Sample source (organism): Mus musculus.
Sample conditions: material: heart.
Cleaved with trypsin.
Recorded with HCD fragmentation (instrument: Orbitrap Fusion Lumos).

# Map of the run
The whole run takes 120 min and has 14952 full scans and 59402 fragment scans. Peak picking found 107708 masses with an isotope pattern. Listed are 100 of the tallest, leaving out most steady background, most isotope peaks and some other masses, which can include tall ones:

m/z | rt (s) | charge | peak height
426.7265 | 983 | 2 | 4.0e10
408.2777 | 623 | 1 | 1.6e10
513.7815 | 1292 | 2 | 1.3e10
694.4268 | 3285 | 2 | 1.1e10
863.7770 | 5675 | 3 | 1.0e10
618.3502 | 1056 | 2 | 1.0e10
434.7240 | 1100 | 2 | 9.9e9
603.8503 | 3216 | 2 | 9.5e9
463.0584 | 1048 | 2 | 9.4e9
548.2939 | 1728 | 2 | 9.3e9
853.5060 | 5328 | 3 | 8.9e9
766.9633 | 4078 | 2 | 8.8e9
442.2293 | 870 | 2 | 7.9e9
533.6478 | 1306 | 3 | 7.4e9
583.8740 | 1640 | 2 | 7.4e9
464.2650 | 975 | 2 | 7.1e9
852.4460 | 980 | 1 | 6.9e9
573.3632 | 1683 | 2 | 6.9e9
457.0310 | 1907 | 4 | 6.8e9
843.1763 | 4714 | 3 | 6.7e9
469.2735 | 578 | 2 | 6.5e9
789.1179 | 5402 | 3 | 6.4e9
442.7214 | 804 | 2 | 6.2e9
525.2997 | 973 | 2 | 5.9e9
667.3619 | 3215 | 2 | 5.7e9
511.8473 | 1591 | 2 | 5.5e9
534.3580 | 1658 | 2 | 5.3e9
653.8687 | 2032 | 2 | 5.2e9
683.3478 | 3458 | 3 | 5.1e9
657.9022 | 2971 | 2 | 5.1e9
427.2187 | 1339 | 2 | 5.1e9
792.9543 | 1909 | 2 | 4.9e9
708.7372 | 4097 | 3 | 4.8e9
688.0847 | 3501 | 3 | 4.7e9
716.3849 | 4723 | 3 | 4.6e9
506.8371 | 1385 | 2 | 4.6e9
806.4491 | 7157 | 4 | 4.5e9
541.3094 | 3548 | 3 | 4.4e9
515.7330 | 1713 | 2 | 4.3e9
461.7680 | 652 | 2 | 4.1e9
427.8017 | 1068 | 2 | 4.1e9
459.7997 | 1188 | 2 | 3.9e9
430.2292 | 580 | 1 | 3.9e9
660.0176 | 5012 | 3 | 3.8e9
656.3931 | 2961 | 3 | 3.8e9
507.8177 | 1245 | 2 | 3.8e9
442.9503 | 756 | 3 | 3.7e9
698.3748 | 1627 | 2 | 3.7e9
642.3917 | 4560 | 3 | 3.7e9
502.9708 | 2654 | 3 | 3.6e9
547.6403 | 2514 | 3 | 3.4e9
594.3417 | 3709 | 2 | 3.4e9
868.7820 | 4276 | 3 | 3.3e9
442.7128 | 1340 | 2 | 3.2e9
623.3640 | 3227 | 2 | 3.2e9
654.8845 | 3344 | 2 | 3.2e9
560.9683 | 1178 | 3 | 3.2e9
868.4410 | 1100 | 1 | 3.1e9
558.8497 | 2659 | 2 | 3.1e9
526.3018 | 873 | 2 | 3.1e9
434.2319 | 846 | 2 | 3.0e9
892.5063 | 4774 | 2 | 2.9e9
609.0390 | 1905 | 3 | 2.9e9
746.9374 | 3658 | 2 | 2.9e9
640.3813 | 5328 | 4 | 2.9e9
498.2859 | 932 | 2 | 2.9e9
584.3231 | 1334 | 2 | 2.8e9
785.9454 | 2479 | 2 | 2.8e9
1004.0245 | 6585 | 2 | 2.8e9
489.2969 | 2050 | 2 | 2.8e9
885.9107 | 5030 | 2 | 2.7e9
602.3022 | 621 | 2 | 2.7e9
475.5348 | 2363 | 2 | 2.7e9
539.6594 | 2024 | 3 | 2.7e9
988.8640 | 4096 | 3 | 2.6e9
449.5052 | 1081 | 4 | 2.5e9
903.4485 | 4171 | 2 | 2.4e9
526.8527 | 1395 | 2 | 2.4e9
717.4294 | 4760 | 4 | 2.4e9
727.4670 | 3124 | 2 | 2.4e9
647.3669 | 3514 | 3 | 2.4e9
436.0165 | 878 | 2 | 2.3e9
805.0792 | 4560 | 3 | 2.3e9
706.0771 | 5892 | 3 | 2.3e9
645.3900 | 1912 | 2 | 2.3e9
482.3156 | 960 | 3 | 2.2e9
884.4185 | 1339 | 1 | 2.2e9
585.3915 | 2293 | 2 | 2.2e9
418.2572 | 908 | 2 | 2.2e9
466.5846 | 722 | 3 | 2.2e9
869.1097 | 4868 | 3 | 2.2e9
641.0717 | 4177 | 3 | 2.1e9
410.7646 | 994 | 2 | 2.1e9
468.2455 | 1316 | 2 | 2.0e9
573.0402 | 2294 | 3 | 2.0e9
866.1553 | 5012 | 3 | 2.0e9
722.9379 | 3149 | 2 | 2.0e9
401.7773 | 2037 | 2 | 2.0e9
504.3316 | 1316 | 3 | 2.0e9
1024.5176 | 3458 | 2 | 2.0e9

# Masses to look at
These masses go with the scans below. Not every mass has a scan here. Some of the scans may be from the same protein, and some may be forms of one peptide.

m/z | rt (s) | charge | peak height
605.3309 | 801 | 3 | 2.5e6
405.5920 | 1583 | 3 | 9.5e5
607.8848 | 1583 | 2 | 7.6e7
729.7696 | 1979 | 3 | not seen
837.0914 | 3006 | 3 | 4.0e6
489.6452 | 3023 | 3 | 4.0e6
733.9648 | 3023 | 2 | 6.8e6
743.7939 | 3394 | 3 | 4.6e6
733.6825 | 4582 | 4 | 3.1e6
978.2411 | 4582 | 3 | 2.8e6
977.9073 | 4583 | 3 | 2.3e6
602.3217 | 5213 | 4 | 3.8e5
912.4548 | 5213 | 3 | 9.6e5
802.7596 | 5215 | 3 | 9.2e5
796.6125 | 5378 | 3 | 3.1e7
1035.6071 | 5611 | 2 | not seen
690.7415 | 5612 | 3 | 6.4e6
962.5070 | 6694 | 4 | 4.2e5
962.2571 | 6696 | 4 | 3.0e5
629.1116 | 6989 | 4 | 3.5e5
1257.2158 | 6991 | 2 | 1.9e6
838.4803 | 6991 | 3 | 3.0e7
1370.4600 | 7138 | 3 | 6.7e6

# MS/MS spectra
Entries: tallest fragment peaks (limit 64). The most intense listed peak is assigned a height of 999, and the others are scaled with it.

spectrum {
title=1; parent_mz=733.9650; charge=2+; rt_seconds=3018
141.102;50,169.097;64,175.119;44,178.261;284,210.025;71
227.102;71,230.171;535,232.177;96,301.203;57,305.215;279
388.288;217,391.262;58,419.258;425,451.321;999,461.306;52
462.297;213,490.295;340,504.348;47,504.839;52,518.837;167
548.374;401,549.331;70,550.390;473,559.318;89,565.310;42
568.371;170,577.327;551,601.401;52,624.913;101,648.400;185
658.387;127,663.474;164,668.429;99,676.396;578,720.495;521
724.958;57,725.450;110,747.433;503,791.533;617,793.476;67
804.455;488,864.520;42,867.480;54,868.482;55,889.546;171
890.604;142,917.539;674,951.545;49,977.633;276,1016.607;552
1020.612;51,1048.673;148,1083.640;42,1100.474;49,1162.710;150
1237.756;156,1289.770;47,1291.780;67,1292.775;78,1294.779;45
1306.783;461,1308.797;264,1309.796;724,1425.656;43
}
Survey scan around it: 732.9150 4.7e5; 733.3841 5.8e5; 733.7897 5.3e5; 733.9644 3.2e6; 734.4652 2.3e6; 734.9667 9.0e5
Proposed peptide: [+304.2071]-NASVAGLVK[+304.2071] (confidence 0.99)
Fragment matches: {"tag ion": 305.215, "a1": 391.262, "b1": 419.258, "y1": 451.321, "a2": 462.297, "b2": 490.295, "a3": 549.331, "y2": 550.390, "b3-H2O": 559.318, "b3": 577.327, "a4": 648.400, "b4-H2O": 658.387, "y3": 663.474, "b4": 676.396, "y4": 720.495, "precursor-H2O 2+": 724.958, "precursor-NH3 2+": 725.450, "b5": 747.433, "y5": 791.533, "b6": 804.455, "a7": 889.546, "y6": 890.604, "b7": 917.539, "y7": 977.633, "b8": 1016.607, "y8": 1048.673}

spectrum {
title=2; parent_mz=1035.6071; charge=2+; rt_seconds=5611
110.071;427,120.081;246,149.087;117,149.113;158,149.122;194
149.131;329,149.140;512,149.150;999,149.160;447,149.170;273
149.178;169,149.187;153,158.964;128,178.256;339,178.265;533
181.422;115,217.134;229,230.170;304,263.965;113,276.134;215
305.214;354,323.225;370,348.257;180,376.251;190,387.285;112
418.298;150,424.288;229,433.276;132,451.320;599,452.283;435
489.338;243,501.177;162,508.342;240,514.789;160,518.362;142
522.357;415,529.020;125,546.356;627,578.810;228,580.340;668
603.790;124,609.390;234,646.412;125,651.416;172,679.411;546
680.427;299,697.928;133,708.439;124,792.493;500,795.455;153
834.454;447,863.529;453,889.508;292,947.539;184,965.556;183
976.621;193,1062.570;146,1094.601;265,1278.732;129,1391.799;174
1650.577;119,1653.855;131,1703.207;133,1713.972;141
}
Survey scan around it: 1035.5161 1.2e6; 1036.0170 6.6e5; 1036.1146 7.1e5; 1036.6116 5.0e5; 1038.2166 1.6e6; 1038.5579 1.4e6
Proposed peptide: [+304.2071]-FQVIAIEGLDATGK[+304.2071] (confidence 0.99)
Fragment matches: {"Imm-F": 120.081, "tag ion": 305.214, "a1": 424.288, "y1": 451.320, "b1": 452.283, "y2": 508.342, "b2": 580.340, "y3": 609.390, "a3": 651.416, "b3": 679.411, "y4": 680.427, "b4": 792.493, "y5": 795.455, "b5": 863.529, "y7": 965.556, "b6": 976.621, "y8": 1094.601, "y10": 1278.732, "y11": 1391.799}

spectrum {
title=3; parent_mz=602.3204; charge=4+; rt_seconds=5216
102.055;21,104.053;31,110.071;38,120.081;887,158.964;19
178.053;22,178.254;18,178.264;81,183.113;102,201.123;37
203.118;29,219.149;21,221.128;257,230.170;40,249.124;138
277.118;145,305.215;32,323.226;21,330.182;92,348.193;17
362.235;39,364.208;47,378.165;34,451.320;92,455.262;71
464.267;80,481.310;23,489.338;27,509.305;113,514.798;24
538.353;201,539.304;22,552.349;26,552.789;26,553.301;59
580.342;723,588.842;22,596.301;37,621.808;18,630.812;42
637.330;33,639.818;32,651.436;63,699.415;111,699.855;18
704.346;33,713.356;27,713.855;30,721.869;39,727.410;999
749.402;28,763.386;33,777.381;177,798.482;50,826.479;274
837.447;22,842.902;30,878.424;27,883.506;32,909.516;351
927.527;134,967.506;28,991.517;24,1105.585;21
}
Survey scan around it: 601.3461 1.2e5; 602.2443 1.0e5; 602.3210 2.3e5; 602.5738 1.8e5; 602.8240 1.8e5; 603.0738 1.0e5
Proposed peptide: [+304.2071]-SIEDFAHSSFQMALSK[+304.2071] (confidence 0.99)
Fragment matches: {"Imm-E": 102.055, "Imm-M": 104.053, "Imm-H": 110.071, "Imm-F": 120.081, "tag ion": 305.215, "y1": 451.320, "y2": 538.353, "b7 2+": 552.789, "y12 3+": 553.301, "b8 2+": 596.301, "b9-H2O 2+": 630.812, "b9 2+": 639.818, "y3": 651.436, "b10-H2O 2+": 704.346, "b10 2+": 713.356, "b10 2+ isotope": 713.855, "b4": 749.402, "b11 2+": 777.381, "b12 2+": 842.902, "b13 2+": 878.424, "b6": 967.506}

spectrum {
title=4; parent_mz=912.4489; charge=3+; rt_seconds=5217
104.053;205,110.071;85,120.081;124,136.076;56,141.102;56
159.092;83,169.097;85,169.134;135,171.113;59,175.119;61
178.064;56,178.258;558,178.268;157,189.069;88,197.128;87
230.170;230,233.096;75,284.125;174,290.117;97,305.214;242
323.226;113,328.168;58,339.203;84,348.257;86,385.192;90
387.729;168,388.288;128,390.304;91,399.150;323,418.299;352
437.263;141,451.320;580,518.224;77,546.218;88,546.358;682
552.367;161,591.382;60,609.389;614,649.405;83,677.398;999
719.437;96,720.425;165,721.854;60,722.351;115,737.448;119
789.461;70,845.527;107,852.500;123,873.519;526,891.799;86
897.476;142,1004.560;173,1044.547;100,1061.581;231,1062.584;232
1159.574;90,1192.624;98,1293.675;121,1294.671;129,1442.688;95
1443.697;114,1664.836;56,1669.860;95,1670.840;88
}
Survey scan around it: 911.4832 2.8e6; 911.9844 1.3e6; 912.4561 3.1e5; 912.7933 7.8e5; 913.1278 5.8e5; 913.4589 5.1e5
Proposed peptide: [+304.2071]-LQMPVMGMTPADDFC[+57.0215]QGTK[+304.2071] (confidence 0.90)
Fragment matches: {"Imm-M": 104.053, "Imm-F": 120.081, "int PA-CO": 141.102, "int PA": 169.097, "int PV-CO": 169.134, "int MG": 189.069, "int PV": 197.128, "int MT": 233.096, "int PAD": 284.125, "int GMT": 290.117, "tag ion": 305.214, "int MPV": 328.168, "int PVMG": 385.192, "a1": 390.304, "int PADD": 399.150, "b1": 418.299, "y1": 451.320, "int PADDF": 546.218, "b2": 546.358, "y2": 552.367, "y3-H2O": 591.382, "y3": 609.389, "a3": 649.405, "b3": 677.398, "y4-H2O": 719.437, "y4-NH3": 720.425, "y10 2+": 721.854, "y4": 737.448, "a5": 845.527, "b5": 873.519, "y5": 897.476, "b6": 1004.560, "y6": 1044.547, "b7": 1061.581, "b7 isotope": 1062.584, "y7": 1159.574, "b8": 1192.624, "b9": 1293.675, "b9 isotope": 1294.671, "y10": 1442.688, "y10 isotope": 1443.697}

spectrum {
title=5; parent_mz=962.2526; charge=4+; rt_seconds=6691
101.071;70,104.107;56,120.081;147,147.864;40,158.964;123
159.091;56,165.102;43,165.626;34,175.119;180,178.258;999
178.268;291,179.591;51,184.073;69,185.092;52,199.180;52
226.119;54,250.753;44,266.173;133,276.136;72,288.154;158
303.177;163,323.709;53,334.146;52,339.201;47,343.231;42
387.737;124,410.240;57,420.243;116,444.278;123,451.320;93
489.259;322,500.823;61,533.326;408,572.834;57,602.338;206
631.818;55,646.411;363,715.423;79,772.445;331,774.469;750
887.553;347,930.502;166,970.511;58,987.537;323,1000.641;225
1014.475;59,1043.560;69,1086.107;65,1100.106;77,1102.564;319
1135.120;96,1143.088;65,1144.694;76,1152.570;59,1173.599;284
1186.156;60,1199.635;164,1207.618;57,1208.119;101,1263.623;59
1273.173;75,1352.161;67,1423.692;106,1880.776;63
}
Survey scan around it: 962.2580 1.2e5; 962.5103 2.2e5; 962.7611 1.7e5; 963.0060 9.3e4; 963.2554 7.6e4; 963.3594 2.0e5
Proposed peptide: [+304.2071]-DLLQLLGSC[+57.0215]QEAARPQLAEFQADSQGLLWQR (confidence 0.99)
Fragment matches: {"Imm-Q": 101.071, "Imm-F": 120.081, "Imm-W": 159.091, "y1": 175.119, "int PQ": 226.119, "int FQ": 276.136, "y2": 303.177, "int PQL": 339.201, "int PQLA": 410.240, "b1": 420.243, "y3": 489.259, "b2": 533.326, "y4": 602.338, "b3": 646.411, "y5": 715.423, "y6": 772.445, "b4": 774.469, "b5": 887.553, "b14 2+": 930.502, "y8-NH3": 970.511, "y8": 987.537, "b6": 1000.641, "y9": 1102.564, "b18 2+": 1135.120, "y20 2+": 1143.088, "b8": 1144.694, "y10": 1173.599, "b19 2+": 1199.635, "y21 2+": 1207.618, "y21 2+ isotope": 1208.119, "b20 2+": 1273.173, "y25 2+": 1423.692}

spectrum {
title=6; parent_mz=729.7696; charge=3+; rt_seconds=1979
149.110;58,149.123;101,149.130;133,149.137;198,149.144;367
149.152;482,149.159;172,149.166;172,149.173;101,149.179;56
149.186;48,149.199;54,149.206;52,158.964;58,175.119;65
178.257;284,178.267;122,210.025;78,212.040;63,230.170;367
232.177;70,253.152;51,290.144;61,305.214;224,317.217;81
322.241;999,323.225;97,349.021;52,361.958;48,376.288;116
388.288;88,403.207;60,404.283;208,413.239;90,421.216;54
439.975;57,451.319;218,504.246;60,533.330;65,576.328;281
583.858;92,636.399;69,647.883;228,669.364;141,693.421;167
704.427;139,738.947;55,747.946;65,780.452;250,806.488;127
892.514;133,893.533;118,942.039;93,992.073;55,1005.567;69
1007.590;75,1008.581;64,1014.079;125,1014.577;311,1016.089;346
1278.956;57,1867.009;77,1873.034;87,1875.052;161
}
Proposed peptide: [+304.2071]-VGDK[+304.2071]GTQLSGGQK[+304.2071] (confidence 0.99)
Fragment matches: {"tag ion": 305.214, "a1": 376.288, "b1": 404.283, "y1": 451.319, "b5 2+": 533.330, "b3": 576.328, "b6 2+": 583.858, "y3": 636.399, "b7 2+": 647.883, "y4": 693.421, "b8 2+": 704.427, "b9 2+": 747.946, "y5": 780.452, "y10 2+": 806.488, "y12 2+": 892.514, "y6": 893.533}

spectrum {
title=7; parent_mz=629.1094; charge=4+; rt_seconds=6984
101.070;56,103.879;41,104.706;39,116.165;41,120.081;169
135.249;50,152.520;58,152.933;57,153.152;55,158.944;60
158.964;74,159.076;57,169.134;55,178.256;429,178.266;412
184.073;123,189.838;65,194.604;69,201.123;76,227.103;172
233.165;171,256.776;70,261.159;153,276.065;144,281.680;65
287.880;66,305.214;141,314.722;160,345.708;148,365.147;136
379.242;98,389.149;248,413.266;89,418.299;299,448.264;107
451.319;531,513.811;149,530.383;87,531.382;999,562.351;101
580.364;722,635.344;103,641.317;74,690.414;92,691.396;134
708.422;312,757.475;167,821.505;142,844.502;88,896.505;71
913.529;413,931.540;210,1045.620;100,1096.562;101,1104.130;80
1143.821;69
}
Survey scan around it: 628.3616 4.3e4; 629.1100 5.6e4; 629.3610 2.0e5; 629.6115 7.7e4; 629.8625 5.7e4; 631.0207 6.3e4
Proposed peptide: [+304.2071]-ILPESSILFLC[+57.0215]DLQEK[+304.2071] (confidence 0.99)
Fragment matches: {"Imm-Q": 101.070, "Imm-F": 120.081, "int SI": 201.123, "int PE": 227.103, "int LF-CO": 233.165, "int LF": 261.159, "int C[+57.0215]D": 276.065, "y2-H2O 2+": 281.680, "tag ion": 305.214, "y3-H2O 2+": 345.708, "int LC[+57.0215]D": 389.149, "b1": 418.299, "y1": 451.319, "b2": 531.382, "y2-H2O": 562.351, "y2": 580.364, "y3-H2O": 690.414, "y3-NH3": 691.396, "y3": 708.422, "b4": 757.475, "y4": 821.505, "b5": 844.502, "b6-H2O": 913.529, "b6": 931.540, "y6": 1096.562}

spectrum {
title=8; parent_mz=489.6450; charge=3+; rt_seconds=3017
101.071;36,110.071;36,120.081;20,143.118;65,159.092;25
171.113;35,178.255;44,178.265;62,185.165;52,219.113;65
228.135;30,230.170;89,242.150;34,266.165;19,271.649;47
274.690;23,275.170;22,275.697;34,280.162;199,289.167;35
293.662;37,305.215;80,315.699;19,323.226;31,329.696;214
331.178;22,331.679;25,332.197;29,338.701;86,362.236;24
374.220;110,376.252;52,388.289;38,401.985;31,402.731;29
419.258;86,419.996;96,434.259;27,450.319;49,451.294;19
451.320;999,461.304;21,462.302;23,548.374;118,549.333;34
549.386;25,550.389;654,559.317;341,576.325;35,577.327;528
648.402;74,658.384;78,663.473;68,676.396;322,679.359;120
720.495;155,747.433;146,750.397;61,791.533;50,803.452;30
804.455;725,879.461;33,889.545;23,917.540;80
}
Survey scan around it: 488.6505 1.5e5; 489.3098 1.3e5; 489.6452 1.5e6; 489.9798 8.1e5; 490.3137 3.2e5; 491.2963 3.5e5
The same neutral mass as scan 1, at another charge and at about the same time. Recurring here: scan 1's b5, b6, b7, y1, y2, y3, y4 and y5.
Proposed peptide: [+304.2071]-NASVAGLVK[+304.2071] (confidence 0.99)
Fragment matches: {"int VA-CO": 143.118, "int VA": 171.113, "int VAG": 228.135, "int AGL": 242.150, "y2 2+": 275.697, "tag ion": 305.215, "b1": 419.258, "y1": 451.320, "a2": 462.302, "a3": 549.333, "y2": 550.389, "b3-H2O": 559.317, "b3": 577.327, "a4": 648.402, "b4-H2O": 658.384, "y3": 663.473, "b4": 676.396, "y4": 720.495, "b5": 747.433, "y5": 791.533, "b6": 804.455, "a7": 889.545, "b7": 917.540}

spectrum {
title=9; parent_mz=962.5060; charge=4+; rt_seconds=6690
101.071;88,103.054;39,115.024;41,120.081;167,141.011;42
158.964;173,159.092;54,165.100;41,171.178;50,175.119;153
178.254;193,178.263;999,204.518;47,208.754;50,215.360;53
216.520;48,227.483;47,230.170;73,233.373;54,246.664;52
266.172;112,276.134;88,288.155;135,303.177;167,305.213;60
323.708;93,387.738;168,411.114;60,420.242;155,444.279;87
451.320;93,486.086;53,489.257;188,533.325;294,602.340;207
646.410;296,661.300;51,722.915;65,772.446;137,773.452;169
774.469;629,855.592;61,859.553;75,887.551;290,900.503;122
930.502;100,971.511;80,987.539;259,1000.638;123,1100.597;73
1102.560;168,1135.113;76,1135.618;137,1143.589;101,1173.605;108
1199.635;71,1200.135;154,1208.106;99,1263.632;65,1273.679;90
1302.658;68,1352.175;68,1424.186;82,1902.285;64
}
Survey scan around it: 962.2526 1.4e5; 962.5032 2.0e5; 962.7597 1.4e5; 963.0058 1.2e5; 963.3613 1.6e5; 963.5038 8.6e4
Proposed peptide: [+304.2071]-DLLQLLGSC[+57.0215]QEAARPQLAEFQ[+0.9840]ADSQGLLWQR (confidence 0.40); [+304.2071]-DLLQLLGSC[+57.0215]QEAARPQ[+0.9840]LAEFQADSQGLLWQR (confidence 0.35); [+304.2071]-DLLQLLGSC[+57.0215]QEAARPQLAEFQADSQGLLWQR via the M+1 peak (confidence 0.20)
Fragment matches, assuming the first: {"Imm-Q": 101.071, "Imm-F": 120.081, "Imm-W": 159.092, "y1": 175.119, "y2": 303.177, "tag ion": 305.213, "b1": 420.242, "y3": 489.257, "b2": 533.325, "y4": 602.340, "b3": 646.410, "y6": 772.446, "b4": 774.469, "a5": 859.553, "b5": 887.551, "y7": 900.503, "b14 2+": 930.502, "y8": 987.539, "b6": 1000.638, "y9": 1102.560, "b18 2+": 1135.113, "b18 2+ isotope": 1135.618, "y20 2+": 1143.589, "y10": 1173.605, "b19 2+": 1199.635, "b19 2+ isotope": 1200.135, "y21 2+": 1208.106, "y22-NH3 2+": 1263.632, "y25 2+": 1424.186}

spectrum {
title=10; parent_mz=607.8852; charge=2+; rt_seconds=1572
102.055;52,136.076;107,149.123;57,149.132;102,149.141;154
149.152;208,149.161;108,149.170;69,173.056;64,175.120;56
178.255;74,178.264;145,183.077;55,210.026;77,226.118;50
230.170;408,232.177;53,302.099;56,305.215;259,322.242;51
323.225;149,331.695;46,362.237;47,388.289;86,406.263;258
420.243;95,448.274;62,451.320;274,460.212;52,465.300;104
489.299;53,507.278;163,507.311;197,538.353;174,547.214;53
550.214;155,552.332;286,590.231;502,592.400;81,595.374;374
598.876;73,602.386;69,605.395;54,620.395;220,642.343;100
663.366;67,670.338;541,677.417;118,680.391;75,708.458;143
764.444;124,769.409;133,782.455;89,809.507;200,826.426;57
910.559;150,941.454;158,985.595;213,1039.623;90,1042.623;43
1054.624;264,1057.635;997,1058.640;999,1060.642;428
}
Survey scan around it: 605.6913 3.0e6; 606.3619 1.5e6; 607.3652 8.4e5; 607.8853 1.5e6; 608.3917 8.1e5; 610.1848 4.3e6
Proposed peptide: [+304.2071]-TTIVIAHR (confidence 0.90)
Fragment matches: {"y1": 175.120, "tag ion": 305.215, "b1": 406.263, "b2-H2O": 489.299, "b2": 507.311, "a3": 592.400, "y5": 595.374, "precursor-H2O 2+": 598.876, "b3-H2O": 602.386, "b3": 620.395, "y6": 708.458, "y7": 809.507}

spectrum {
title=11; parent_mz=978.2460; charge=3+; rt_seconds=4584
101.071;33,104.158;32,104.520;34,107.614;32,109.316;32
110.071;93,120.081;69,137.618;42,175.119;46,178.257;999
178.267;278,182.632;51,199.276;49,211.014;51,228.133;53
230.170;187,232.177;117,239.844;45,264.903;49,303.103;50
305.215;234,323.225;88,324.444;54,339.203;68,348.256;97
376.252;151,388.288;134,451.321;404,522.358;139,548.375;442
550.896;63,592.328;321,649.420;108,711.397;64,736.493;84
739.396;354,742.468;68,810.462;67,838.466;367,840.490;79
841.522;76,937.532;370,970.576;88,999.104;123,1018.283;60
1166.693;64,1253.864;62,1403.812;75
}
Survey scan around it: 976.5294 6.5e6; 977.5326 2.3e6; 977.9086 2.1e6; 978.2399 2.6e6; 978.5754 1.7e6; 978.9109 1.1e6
Proposed peptide: [+304.2071]-ATDFVVPGPGK[+304.2071]VEITYTPK[+304.2071] via the M+1 peak (confidence 0.90)
Fragment matches: {"Imm-F": 120.081, "tag ion": 305.215, "a1": 348.256, "b1": 376.252, "y1": 451.321, "y2": 548.375, "b3": 592.328, "y3": 649.420, "a4": 711.397, "b4": 739.396, "b5": 838.466, "b6": 937.532}

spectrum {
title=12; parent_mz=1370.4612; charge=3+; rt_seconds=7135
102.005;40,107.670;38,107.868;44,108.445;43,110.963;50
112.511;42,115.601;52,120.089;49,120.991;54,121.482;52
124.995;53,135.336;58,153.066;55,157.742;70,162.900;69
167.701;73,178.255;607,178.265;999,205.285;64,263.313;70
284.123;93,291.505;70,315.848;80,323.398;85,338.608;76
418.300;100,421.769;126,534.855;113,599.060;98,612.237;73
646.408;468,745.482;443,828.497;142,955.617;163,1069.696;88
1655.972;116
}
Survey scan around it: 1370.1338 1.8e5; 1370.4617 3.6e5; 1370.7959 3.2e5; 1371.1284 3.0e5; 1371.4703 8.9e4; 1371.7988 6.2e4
Proposed peptide: [+304.2071]-LLDVPILLTEQYPEGLGPTVPELGAQGIRPVSK[+304.2071] via the M+1 peak (confidence 0.60)
Fragment matches: {"int PEG": 284.123, "b1": 418.300, "b3": 646.408, "b4": 745.482, "y13 2+": 828.497, "b6": 955.617, "y13": 1655.972}

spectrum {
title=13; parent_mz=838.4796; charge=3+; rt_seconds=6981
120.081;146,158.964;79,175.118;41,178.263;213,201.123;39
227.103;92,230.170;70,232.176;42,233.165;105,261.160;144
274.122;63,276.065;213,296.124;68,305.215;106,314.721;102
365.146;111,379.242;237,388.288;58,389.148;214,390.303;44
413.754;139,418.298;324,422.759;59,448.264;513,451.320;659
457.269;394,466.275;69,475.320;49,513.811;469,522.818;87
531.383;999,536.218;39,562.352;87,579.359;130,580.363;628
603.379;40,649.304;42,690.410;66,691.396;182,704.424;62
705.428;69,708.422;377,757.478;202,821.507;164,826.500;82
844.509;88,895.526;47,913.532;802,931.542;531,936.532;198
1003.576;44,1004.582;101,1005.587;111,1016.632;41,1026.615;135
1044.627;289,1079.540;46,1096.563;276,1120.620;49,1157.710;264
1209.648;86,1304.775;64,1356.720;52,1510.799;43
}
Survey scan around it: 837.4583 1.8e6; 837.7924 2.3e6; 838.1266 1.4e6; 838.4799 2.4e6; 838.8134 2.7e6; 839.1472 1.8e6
Same neutral mass as scan 7, at another charge and at about the same time. The peaks in common include scan 7's b4, b5, b6, y1, y2, y3, y4 and y6.
Proposed peptide: [+304.2071]-ILPESSILFLC[+57.0215]DLQEK[+304.2071] (confidence 0.99)
Fragment matches: {"Imm-F": 120.081, "int SI": 201.123, "int PE": 227.103, "int LF-CO": 233.165, "int LF": 261.160, "int LC[+57.0215]": 274.122, "int C[+57.0215]D": 276.065, "tag ion": 305.215, "int LC[+57.0215]D": 389.148, "a1": 390.303, "b1": 418.298, "y1": 451.320, "b2": 531.383, "int FLC[+57.0215]D": 536.218, "y2-H2O": 562.352, "y2": 580.363, "y3-H2O": 690.410, "y3-NH3": 691.396, "y3": 708.422, "b4": 757.478, "y4": 821.507, "b5-H2O": 826.500, "b5": 844.509, "b6-H2O": 913.532, "b6": 931.542, "y5": 936.532, "a7": 1016.632, "b7-H2O": 1026.615, "b7": 1044.627, "y6-NH3": 1079.540, "y6": 1096.563, "b8": 1157.710, "y7": 1209.648, "b9": 1304.775, "y8": 1356.720}

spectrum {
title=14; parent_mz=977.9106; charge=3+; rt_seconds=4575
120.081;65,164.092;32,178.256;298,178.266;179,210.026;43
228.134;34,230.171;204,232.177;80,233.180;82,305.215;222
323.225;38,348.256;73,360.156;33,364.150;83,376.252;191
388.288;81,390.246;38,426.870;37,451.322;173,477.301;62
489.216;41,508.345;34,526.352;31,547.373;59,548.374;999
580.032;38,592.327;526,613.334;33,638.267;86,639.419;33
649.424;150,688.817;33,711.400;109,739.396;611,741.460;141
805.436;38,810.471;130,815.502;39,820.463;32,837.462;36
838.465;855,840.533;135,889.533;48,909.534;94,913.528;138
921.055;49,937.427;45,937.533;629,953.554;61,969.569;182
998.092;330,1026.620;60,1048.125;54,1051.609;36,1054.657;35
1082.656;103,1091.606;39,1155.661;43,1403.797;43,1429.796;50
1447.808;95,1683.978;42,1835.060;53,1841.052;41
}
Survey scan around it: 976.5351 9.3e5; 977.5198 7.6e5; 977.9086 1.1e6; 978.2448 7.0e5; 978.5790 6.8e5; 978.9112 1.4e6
Proposed peptide: [+304.2071]-ATDFVVPGPGK[+304.2071]VEITYTPK[+304.2071] (confidence 0.99)
Fragment matches: {"Imm-F": 120.081, "tag ion": 305.215, "a1": 348.256, "int TDF": 364.150, "b1": 376.252, "y1": 451.322, "b2": 477.301, "y2": 548.374, "b3": 592.327, "y3": 649.424, "a4": 711.400, "b4": 739.396, "int PGPGK[+304.2071]": 741.460, "a5": 810.471, "int PGK[+304.2071]VE": 815.502, "b5-H2O": 820.463, "b5": 838.465, "int PGPGK[+304.2071]V": 840.533, "a6": 909.534, "y5": 913.528, "y11 2+": 921.055, "b6": 937.533, "b13 2+": 953.554, "y13 2+": 998.092, "y6": 1026.620, "b15-H2O 2+": 1051.609, "b8": 1091.606, "y7": 1155.661}

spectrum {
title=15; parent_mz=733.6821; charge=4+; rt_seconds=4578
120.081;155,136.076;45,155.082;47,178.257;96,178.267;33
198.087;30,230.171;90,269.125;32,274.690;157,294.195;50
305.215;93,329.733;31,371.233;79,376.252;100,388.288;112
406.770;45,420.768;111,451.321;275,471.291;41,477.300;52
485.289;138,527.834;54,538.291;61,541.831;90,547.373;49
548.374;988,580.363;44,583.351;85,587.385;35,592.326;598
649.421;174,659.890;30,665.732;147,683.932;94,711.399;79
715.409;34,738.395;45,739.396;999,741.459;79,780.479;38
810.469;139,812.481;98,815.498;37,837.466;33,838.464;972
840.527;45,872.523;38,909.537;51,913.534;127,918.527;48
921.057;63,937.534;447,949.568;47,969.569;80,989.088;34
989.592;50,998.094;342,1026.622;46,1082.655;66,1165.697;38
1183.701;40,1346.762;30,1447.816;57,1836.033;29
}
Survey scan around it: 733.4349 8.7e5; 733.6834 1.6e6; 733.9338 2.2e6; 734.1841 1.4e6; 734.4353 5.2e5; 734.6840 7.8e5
Same neutral mass as scan 14, in a different charge state and at about the same time. The peaks in common include that scan's b6, y1, y2, y3, y5, y6, y11 2+ and y13 2+.
Proposed peptide: [+304.2071]-ATDFVVPGPGK[+304.2071]VEITYTPK[+304.2071] (confidence 0.99)
Fragment matches: {"Imm-F": 120.081, "Imm-Y": 136.076, "int PG": 155.082, "y2 2+": 274.690, "tag ion": 305.215, "b1": 376.252, "y1": 451.321, "b2": 477.300, "y2": 548.374, "int PGK[+304.2071]": 587.385, "b3": 592.326, "y3": 649.421, "y13 3+": 665.732, "a4": 711.399, "b4": 739.396, "int PGPGK[+304.2071]": 741.459, "a5": 810.469, "y4": 812.481, "int PGK[+304.2071]VE": 815.498, "b5": 838.464, "int PGPGK[+304.2071]V": 840.527, "y10 2+": 872.523, "a6": 909.537, "y5": 913.534, "y11 2+": 921.057, "b6": 937.534, "y12 2+": 949.568, "y13-H2O 2+": 989.088, "y13-H2O 2+ isotope": 989.592, "y13 2+": 998.094, "y6": 1026.622}

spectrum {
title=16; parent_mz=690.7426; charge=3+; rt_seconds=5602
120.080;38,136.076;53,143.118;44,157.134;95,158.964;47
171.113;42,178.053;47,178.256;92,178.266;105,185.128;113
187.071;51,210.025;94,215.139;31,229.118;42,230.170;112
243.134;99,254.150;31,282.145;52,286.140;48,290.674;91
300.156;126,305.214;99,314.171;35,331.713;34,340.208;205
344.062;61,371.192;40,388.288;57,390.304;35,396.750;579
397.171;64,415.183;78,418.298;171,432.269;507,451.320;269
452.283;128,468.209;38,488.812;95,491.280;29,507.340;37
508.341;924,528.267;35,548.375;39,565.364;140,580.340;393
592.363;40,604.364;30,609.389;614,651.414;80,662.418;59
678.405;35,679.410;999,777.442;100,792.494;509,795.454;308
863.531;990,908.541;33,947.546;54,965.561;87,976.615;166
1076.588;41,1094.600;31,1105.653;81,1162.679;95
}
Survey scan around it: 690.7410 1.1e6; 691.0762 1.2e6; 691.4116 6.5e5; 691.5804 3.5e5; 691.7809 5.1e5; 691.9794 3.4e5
The same neutral mass as scan 2, at another charge and at about the same time. Shared peaks include that scan's b5, b6, y1, y2, y3, y5, y7 and y8.
Proposed peptide: [+304.2071]-FQVIAIEGLDATGK[+304.2071] (confidence 0.99)
Fragment matches: {"Imm-F": 120.080, "int GL-CO": 143.118, "int IA-CO": 157.134, "int GL": 171.113, "int IA": 185.128, "int EG": 187.071, "int IE-CO": 215.139, "int LD": 229.118, "int IE": 243.134, "int IEG-H2O": 282.145, "int GLD": 286.140, "int IEG": 300.156, "tag ion": 305.214, "int AIE": 314.171, "y4-H2O 2+": 331.713, "int AIEG": 371.192, "int EGLD": 415.183, "y1": 451.320, "b1": 452.283, "y2": 508.341, "b2": 580.340, "y3-NH3": 592.363, "y3": 609.389, "a3": 651.414, "y4-H2O": 662.418, "b3": 679.410, "y5-H2O": 777.442, "b4": 792.494, "y5": 795.454, "b5": 863.531, "y6": 908.541, "y7-H2O": 947.546, "y7": 965.561, "b6": 976.615, "y8-H2O": 1076.588, "y8": 1094.600, "b7": 1105.653, "b8": 1162.679}

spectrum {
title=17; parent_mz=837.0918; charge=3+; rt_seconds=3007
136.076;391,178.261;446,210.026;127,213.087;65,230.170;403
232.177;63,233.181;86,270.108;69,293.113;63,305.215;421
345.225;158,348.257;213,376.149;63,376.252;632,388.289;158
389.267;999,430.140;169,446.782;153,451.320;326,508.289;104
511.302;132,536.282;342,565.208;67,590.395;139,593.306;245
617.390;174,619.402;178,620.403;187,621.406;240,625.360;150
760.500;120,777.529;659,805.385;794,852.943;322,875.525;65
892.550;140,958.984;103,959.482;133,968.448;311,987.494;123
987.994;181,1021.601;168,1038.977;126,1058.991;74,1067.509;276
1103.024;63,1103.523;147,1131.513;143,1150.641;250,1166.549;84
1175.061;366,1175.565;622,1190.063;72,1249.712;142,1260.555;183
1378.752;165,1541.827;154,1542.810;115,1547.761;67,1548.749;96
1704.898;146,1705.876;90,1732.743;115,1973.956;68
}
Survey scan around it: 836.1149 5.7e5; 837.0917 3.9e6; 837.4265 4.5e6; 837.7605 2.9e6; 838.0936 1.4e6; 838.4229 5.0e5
Proposed peptide: [+304.2071]-AC[+57.0215]GPDYYEVEEDGIRK[+304.2071] (confidence 0.99)
Fragment matches: {"Imm-Y": 136.076, "int PD": 213.087, "int GPD": 270.108, "int YE": 293.113, "tag ion": 305.215, "a1": 348.257, "int PDY": 376.149, "b1": 376.252, "y4 2+": 389.267, "int C[+57.0215]GPD": 430.140, "y5 2+": 446.782, "y1": 451.320, "a2": 508.289, "y6 2+": 511.302, "b2": 536.282, "y2-NH3": 590.395, "b3": 593.306, "y8 2+": 625.360, "y4-NH3": 760.500, "y4": 777.529, "b5": 805.385, "y11 2+": 852.943, "y5-NH3": 875.525, "y5": 892.550, "y13 2+": 958.984, "y13 2+ isotope": 959.482, "b6": 968.448, "y14 2+": 987.494, "y14 2+ isotope": 987.994, "y6": 1021.601, "y15-NH3 2+": 1058.991, "y15 2+": 1067.509, "a7": 1103.523, "b7": 1131.513, "y7": 1150.641, "y8": 1249.712, "b8": 1260.555, "y9": 1378.752, "y10": 1541.827, "b12": 1732.743}

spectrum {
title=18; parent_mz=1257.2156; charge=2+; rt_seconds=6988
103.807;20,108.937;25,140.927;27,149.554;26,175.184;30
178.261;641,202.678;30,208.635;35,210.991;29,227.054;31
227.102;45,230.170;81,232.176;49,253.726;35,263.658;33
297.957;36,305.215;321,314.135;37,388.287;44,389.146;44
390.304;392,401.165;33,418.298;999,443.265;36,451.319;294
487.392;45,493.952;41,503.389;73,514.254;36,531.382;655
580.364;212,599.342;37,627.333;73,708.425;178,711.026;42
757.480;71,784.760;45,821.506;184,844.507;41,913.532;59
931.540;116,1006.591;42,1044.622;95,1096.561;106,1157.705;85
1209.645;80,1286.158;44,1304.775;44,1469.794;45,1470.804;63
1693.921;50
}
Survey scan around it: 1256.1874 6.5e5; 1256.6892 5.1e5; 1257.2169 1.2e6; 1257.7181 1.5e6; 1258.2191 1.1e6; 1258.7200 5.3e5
The same neutral mass as scan 13, in a different charge state and at about the same time. The peaks in common include scan 13's b8, b9, y1, y2, y3, y4, y6 and y7.
Proposed peptide: [+304.2071]-ILPESSILFLC[+57.0215]DLQEK[+304.2071] (confidence 0.99)
Fragment matches: {"int PE": 227.102, "tag ion": 305.215, "int PES": 314.135, "int LC[+57.0215]D": 389.146, "a1": 390.304, "int PESS": 401.165, "b1": 418.298, "y1": 451.319, "a2": 503.389, "b2": 531.382, "y2": 580.364, "int PESSIL": 627.333, "y3": 708.425, "b4": 757.480, "y4": 821.506, "b5": 844.507, "b6-H2O": 913.532, "b6": 931.540, "b7": 1044.622, "y6": 1096.561, "b8": 1157.705, "y7": 1209.645, "b9": 1304.775, "y9": 1469.794, "y9 isotope": 1470.804}

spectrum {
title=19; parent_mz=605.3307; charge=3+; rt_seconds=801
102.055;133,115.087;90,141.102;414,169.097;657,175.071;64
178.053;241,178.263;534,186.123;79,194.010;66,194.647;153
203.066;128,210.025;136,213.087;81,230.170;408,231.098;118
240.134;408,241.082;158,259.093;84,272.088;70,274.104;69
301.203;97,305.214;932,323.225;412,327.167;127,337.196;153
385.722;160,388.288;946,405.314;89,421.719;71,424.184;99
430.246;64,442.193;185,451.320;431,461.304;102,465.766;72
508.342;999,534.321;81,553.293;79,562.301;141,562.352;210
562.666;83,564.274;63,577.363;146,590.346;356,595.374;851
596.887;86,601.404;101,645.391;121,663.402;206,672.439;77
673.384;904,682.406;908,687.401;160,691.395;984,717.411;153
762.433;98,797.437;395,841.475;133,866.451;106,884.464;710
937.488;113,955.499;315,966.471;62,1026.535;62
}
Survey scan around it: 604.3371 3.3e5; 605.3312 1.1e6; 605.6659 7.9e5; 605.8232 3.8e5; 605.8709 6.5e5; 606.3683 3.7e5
Proposed peptide: EEK[+304.2071]PAASDSSGK[+304.2071] (confidence 0.99)
Fragment matches: {"a1": 102.055, "int PA-CO": 141.102, "int PA": 169.097, "int SS": 175.071, "int SD": 203.066, "a2": 231.098, "int PAA": 240.134, "b2-H2O": 241.082, "b2": 259.093, "int ASD": 274.104, "tag ion": 305.214, "int PAAS": 327.167, "b3-H2O 2+": 337.196, "b4-H2O 2+": 385.722, "b5 2+": 430.246, "int PAASD": 442.193, "y1": 451.320, "b6 2+": 465.766, "y2": 508.342, "y9-H2O 2+": 553.293, "y9 2+": 562.301, "int EK[+304.2071]": 562.352, "y3-H2O": 577.363, "y3": 595.374, "int K[+304.2071]PA": 601.404, "a3": 663.402, "int K[+304.2071]PAA": 672.439, "b3-H2O": 673.384, "y4": 682.406, "b3": 691.395, "y5": 797.437, "b5-H2O": 841.475, "y6-H2O": 866.451, "y6": 884.464, "y7-H2O": 937.488, "y7": 955.499, "y8": 1026.535}

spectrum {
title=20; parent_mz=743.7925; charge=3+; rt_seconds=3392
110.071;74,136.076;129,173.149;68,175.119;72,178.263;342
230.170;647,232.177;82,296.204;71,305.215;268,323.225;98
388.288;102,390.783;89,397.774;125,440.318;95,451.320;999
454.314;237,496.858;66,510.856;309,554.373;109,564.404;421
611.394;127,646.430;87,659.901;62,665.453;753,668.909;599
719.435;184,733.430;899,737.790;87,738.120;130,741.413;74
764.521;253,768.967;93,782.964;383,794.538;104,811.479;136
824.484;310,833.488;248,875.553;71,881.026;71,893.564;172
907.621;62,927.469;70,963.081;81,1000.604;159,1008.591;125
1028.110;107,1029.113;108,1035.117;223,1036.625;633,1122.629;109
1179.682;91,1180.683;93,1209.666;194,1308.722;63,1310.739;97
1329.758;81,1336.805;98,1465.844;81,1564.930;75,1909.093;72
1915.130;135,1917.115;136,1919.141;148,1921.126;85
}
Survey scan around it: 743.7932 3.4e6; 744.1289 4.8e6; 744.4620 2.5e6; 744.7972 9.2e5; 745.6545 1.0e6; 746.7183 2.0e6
Proposed peptide: [+304.2071]-GK[+304.2071]LLSNDEVTIK[+304.2071] (confidence 0.99)
Fragment matches: {"tag ion": 305.215, "b2 2+": 397.774, "y1": 451.320, "b3 2+": 454.314, "b4 2+": 510.856, "b5 2+": 554.373, "y2": 564.404, "b6 2+": 611.394, "b7-H2O 2+": 659.901, "y3": 665.453, "b7 2+": 668.909, "b8 2+": 733.430, "precursor-H2O 3+": 737.790, "precursor-NH3 3+": 738.120, "y4": 764.521, "b9 2+": 782.964, "b2": 794.538, "b10-H2O 2+": 824.484, "b10 2+": 833.488, "y5-H2O": 875.553, "b11-H2O 2+": 881.026, "y5": 893.564, "b3": 907.621, "y6": 1008.591, "y7": 1122.629, "y8": 1209.666, "b7": 1336.805, "b8": 1465.844, "b9": 1564.930}

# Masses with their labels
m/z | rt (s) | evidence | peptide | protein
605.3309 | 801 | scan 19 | EEK[+304.2071]PAASDSSGK[+304.2071] | Tfg
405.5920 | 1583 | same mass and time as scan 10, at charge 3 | [+304.2071]-TTIVIAHR | Abcb4 (or a close relative)
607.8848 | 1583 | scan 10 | [+304.2071]-TTIVIAHR | Abcb4 (or a close relative)
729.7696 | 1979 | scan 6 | [+304.2071]-VGDK[+304.2071]GTQLSGGQK[+304.2071] | Abcb4 (or a close relative)
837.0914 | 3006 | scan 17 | [+304.2071]-AC[+57.0215]GPDYYEVEEDGIRK[+304.2071] | Egfr
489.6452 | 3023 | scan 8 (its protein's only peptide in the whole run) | [+304.2071]-NASVAGLVK[+304.2071] | Fadd (rests on one peptide)
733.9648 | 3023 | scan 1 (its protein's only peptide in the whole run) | [+304.2071]-NASVAGLVK[+304.2071] | Fadd (rests on one peptide)
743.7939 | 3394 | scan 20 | [+304.2071]-GK[+304.2071]LLSNDEVTIK[+304.2071] | Tfg
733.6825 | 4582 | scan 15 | [+304.2071]-ATDFVVPGPGK[+304.2071]VEITYTPK[+304.2071] | Idh1
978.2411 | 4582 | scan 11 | [+304.2071]-ATDFVVPGPGK[+304.2071]VEITYTPK[+304.2071] via the M+1 peak | Idh1
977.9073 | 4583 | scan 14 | [+304.2071]-ATDFVVPGPGK[+304.2071]VEITYTPK[+304.2071] | Idh1
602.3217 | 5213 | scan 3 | [+304.2071]-SIEDFAHSSFQMALSK[+304.2071] | Idh1
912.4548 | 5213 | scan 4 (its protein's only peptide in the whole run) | [+304.2071]-LQMPVMGMTPADDFC[+57.0215]QGTK[+304.2071] | Dpysl4 (rests on one peptide)
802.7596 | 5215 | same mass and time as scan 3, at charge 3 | [+304.2071]-SIEDFAHSSFQMALSK[+304.2071] | Idh1
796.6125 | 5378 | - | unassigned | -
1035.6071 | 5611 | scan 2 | [+304.2071]-FQVIAIEGLDATGK[+304.2071] | Cmpk2
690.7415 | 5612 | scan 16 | [+304.2071]-FQVIAIEGLDATGK[+304.2071] | Cmpk2
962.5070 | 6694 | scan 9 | [+304.2071]-DLLQLLGSC[+57.0215]QEAARPQLAEFQ[+0.9840]ADSQGLLWQR (modification uncertain) | Cmpk2
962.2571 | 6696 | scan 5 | [+304.2071]-DLLQLLGSC[+57.0215]QEAARPQLAEFQADSQGLLWQR | Cmpk2
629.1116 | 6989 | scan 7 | [+304.2071]-ILPESSILFLC[+57.0215]DLQEK[+304.2071] | Isoc2a
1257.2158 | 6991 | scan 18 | [+304.2071]-ILPESSILFLC[+57.0215]DLQEK[+304.2071] | Isoc2a
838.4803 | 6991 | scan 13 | [+304.2071]-ILPESSILFLC[+57.0215]DLQEK[+304.2071] | Isoc2a
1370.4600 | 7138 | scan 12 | [+304.2071]-LLDVPILLTEQYPEGLGPTVPELGAQGIRPVSK[+304.2071] via the M+1 peak (uncertain) | Isoc2a, if the peptide is right

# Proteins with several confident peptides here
- Scans 2, 5, 9 and 16: 2 peptides of UMP-CMP kinase 2, mitochondrial (Cmpk2, Q3U5Q7). These scans cover residues 145-175 and 252-265 of its 447 residues.
- Scans 3, 11, 14 and 15: 2 peptides of Isocitrate dehydrogenase [NADP] cytoplasmic (Idh1, O88844). These scans cover residues 141-159 and 188-203 of its 414 residues.
- Scans 6 and 10: 2 peptides of Phosphatidylcholine translocator ABCB4 (Abcb4, P21440). These scans cover residues 580-587 and 1165-1177 of its 1276 residues. Each could also come from a close relative.
- Scans 19 and 20: 2 peptides of TFG protein (Tfg, Q9Z1A1). These scans cover residues 46-57 and 145-156 of its 397 residues.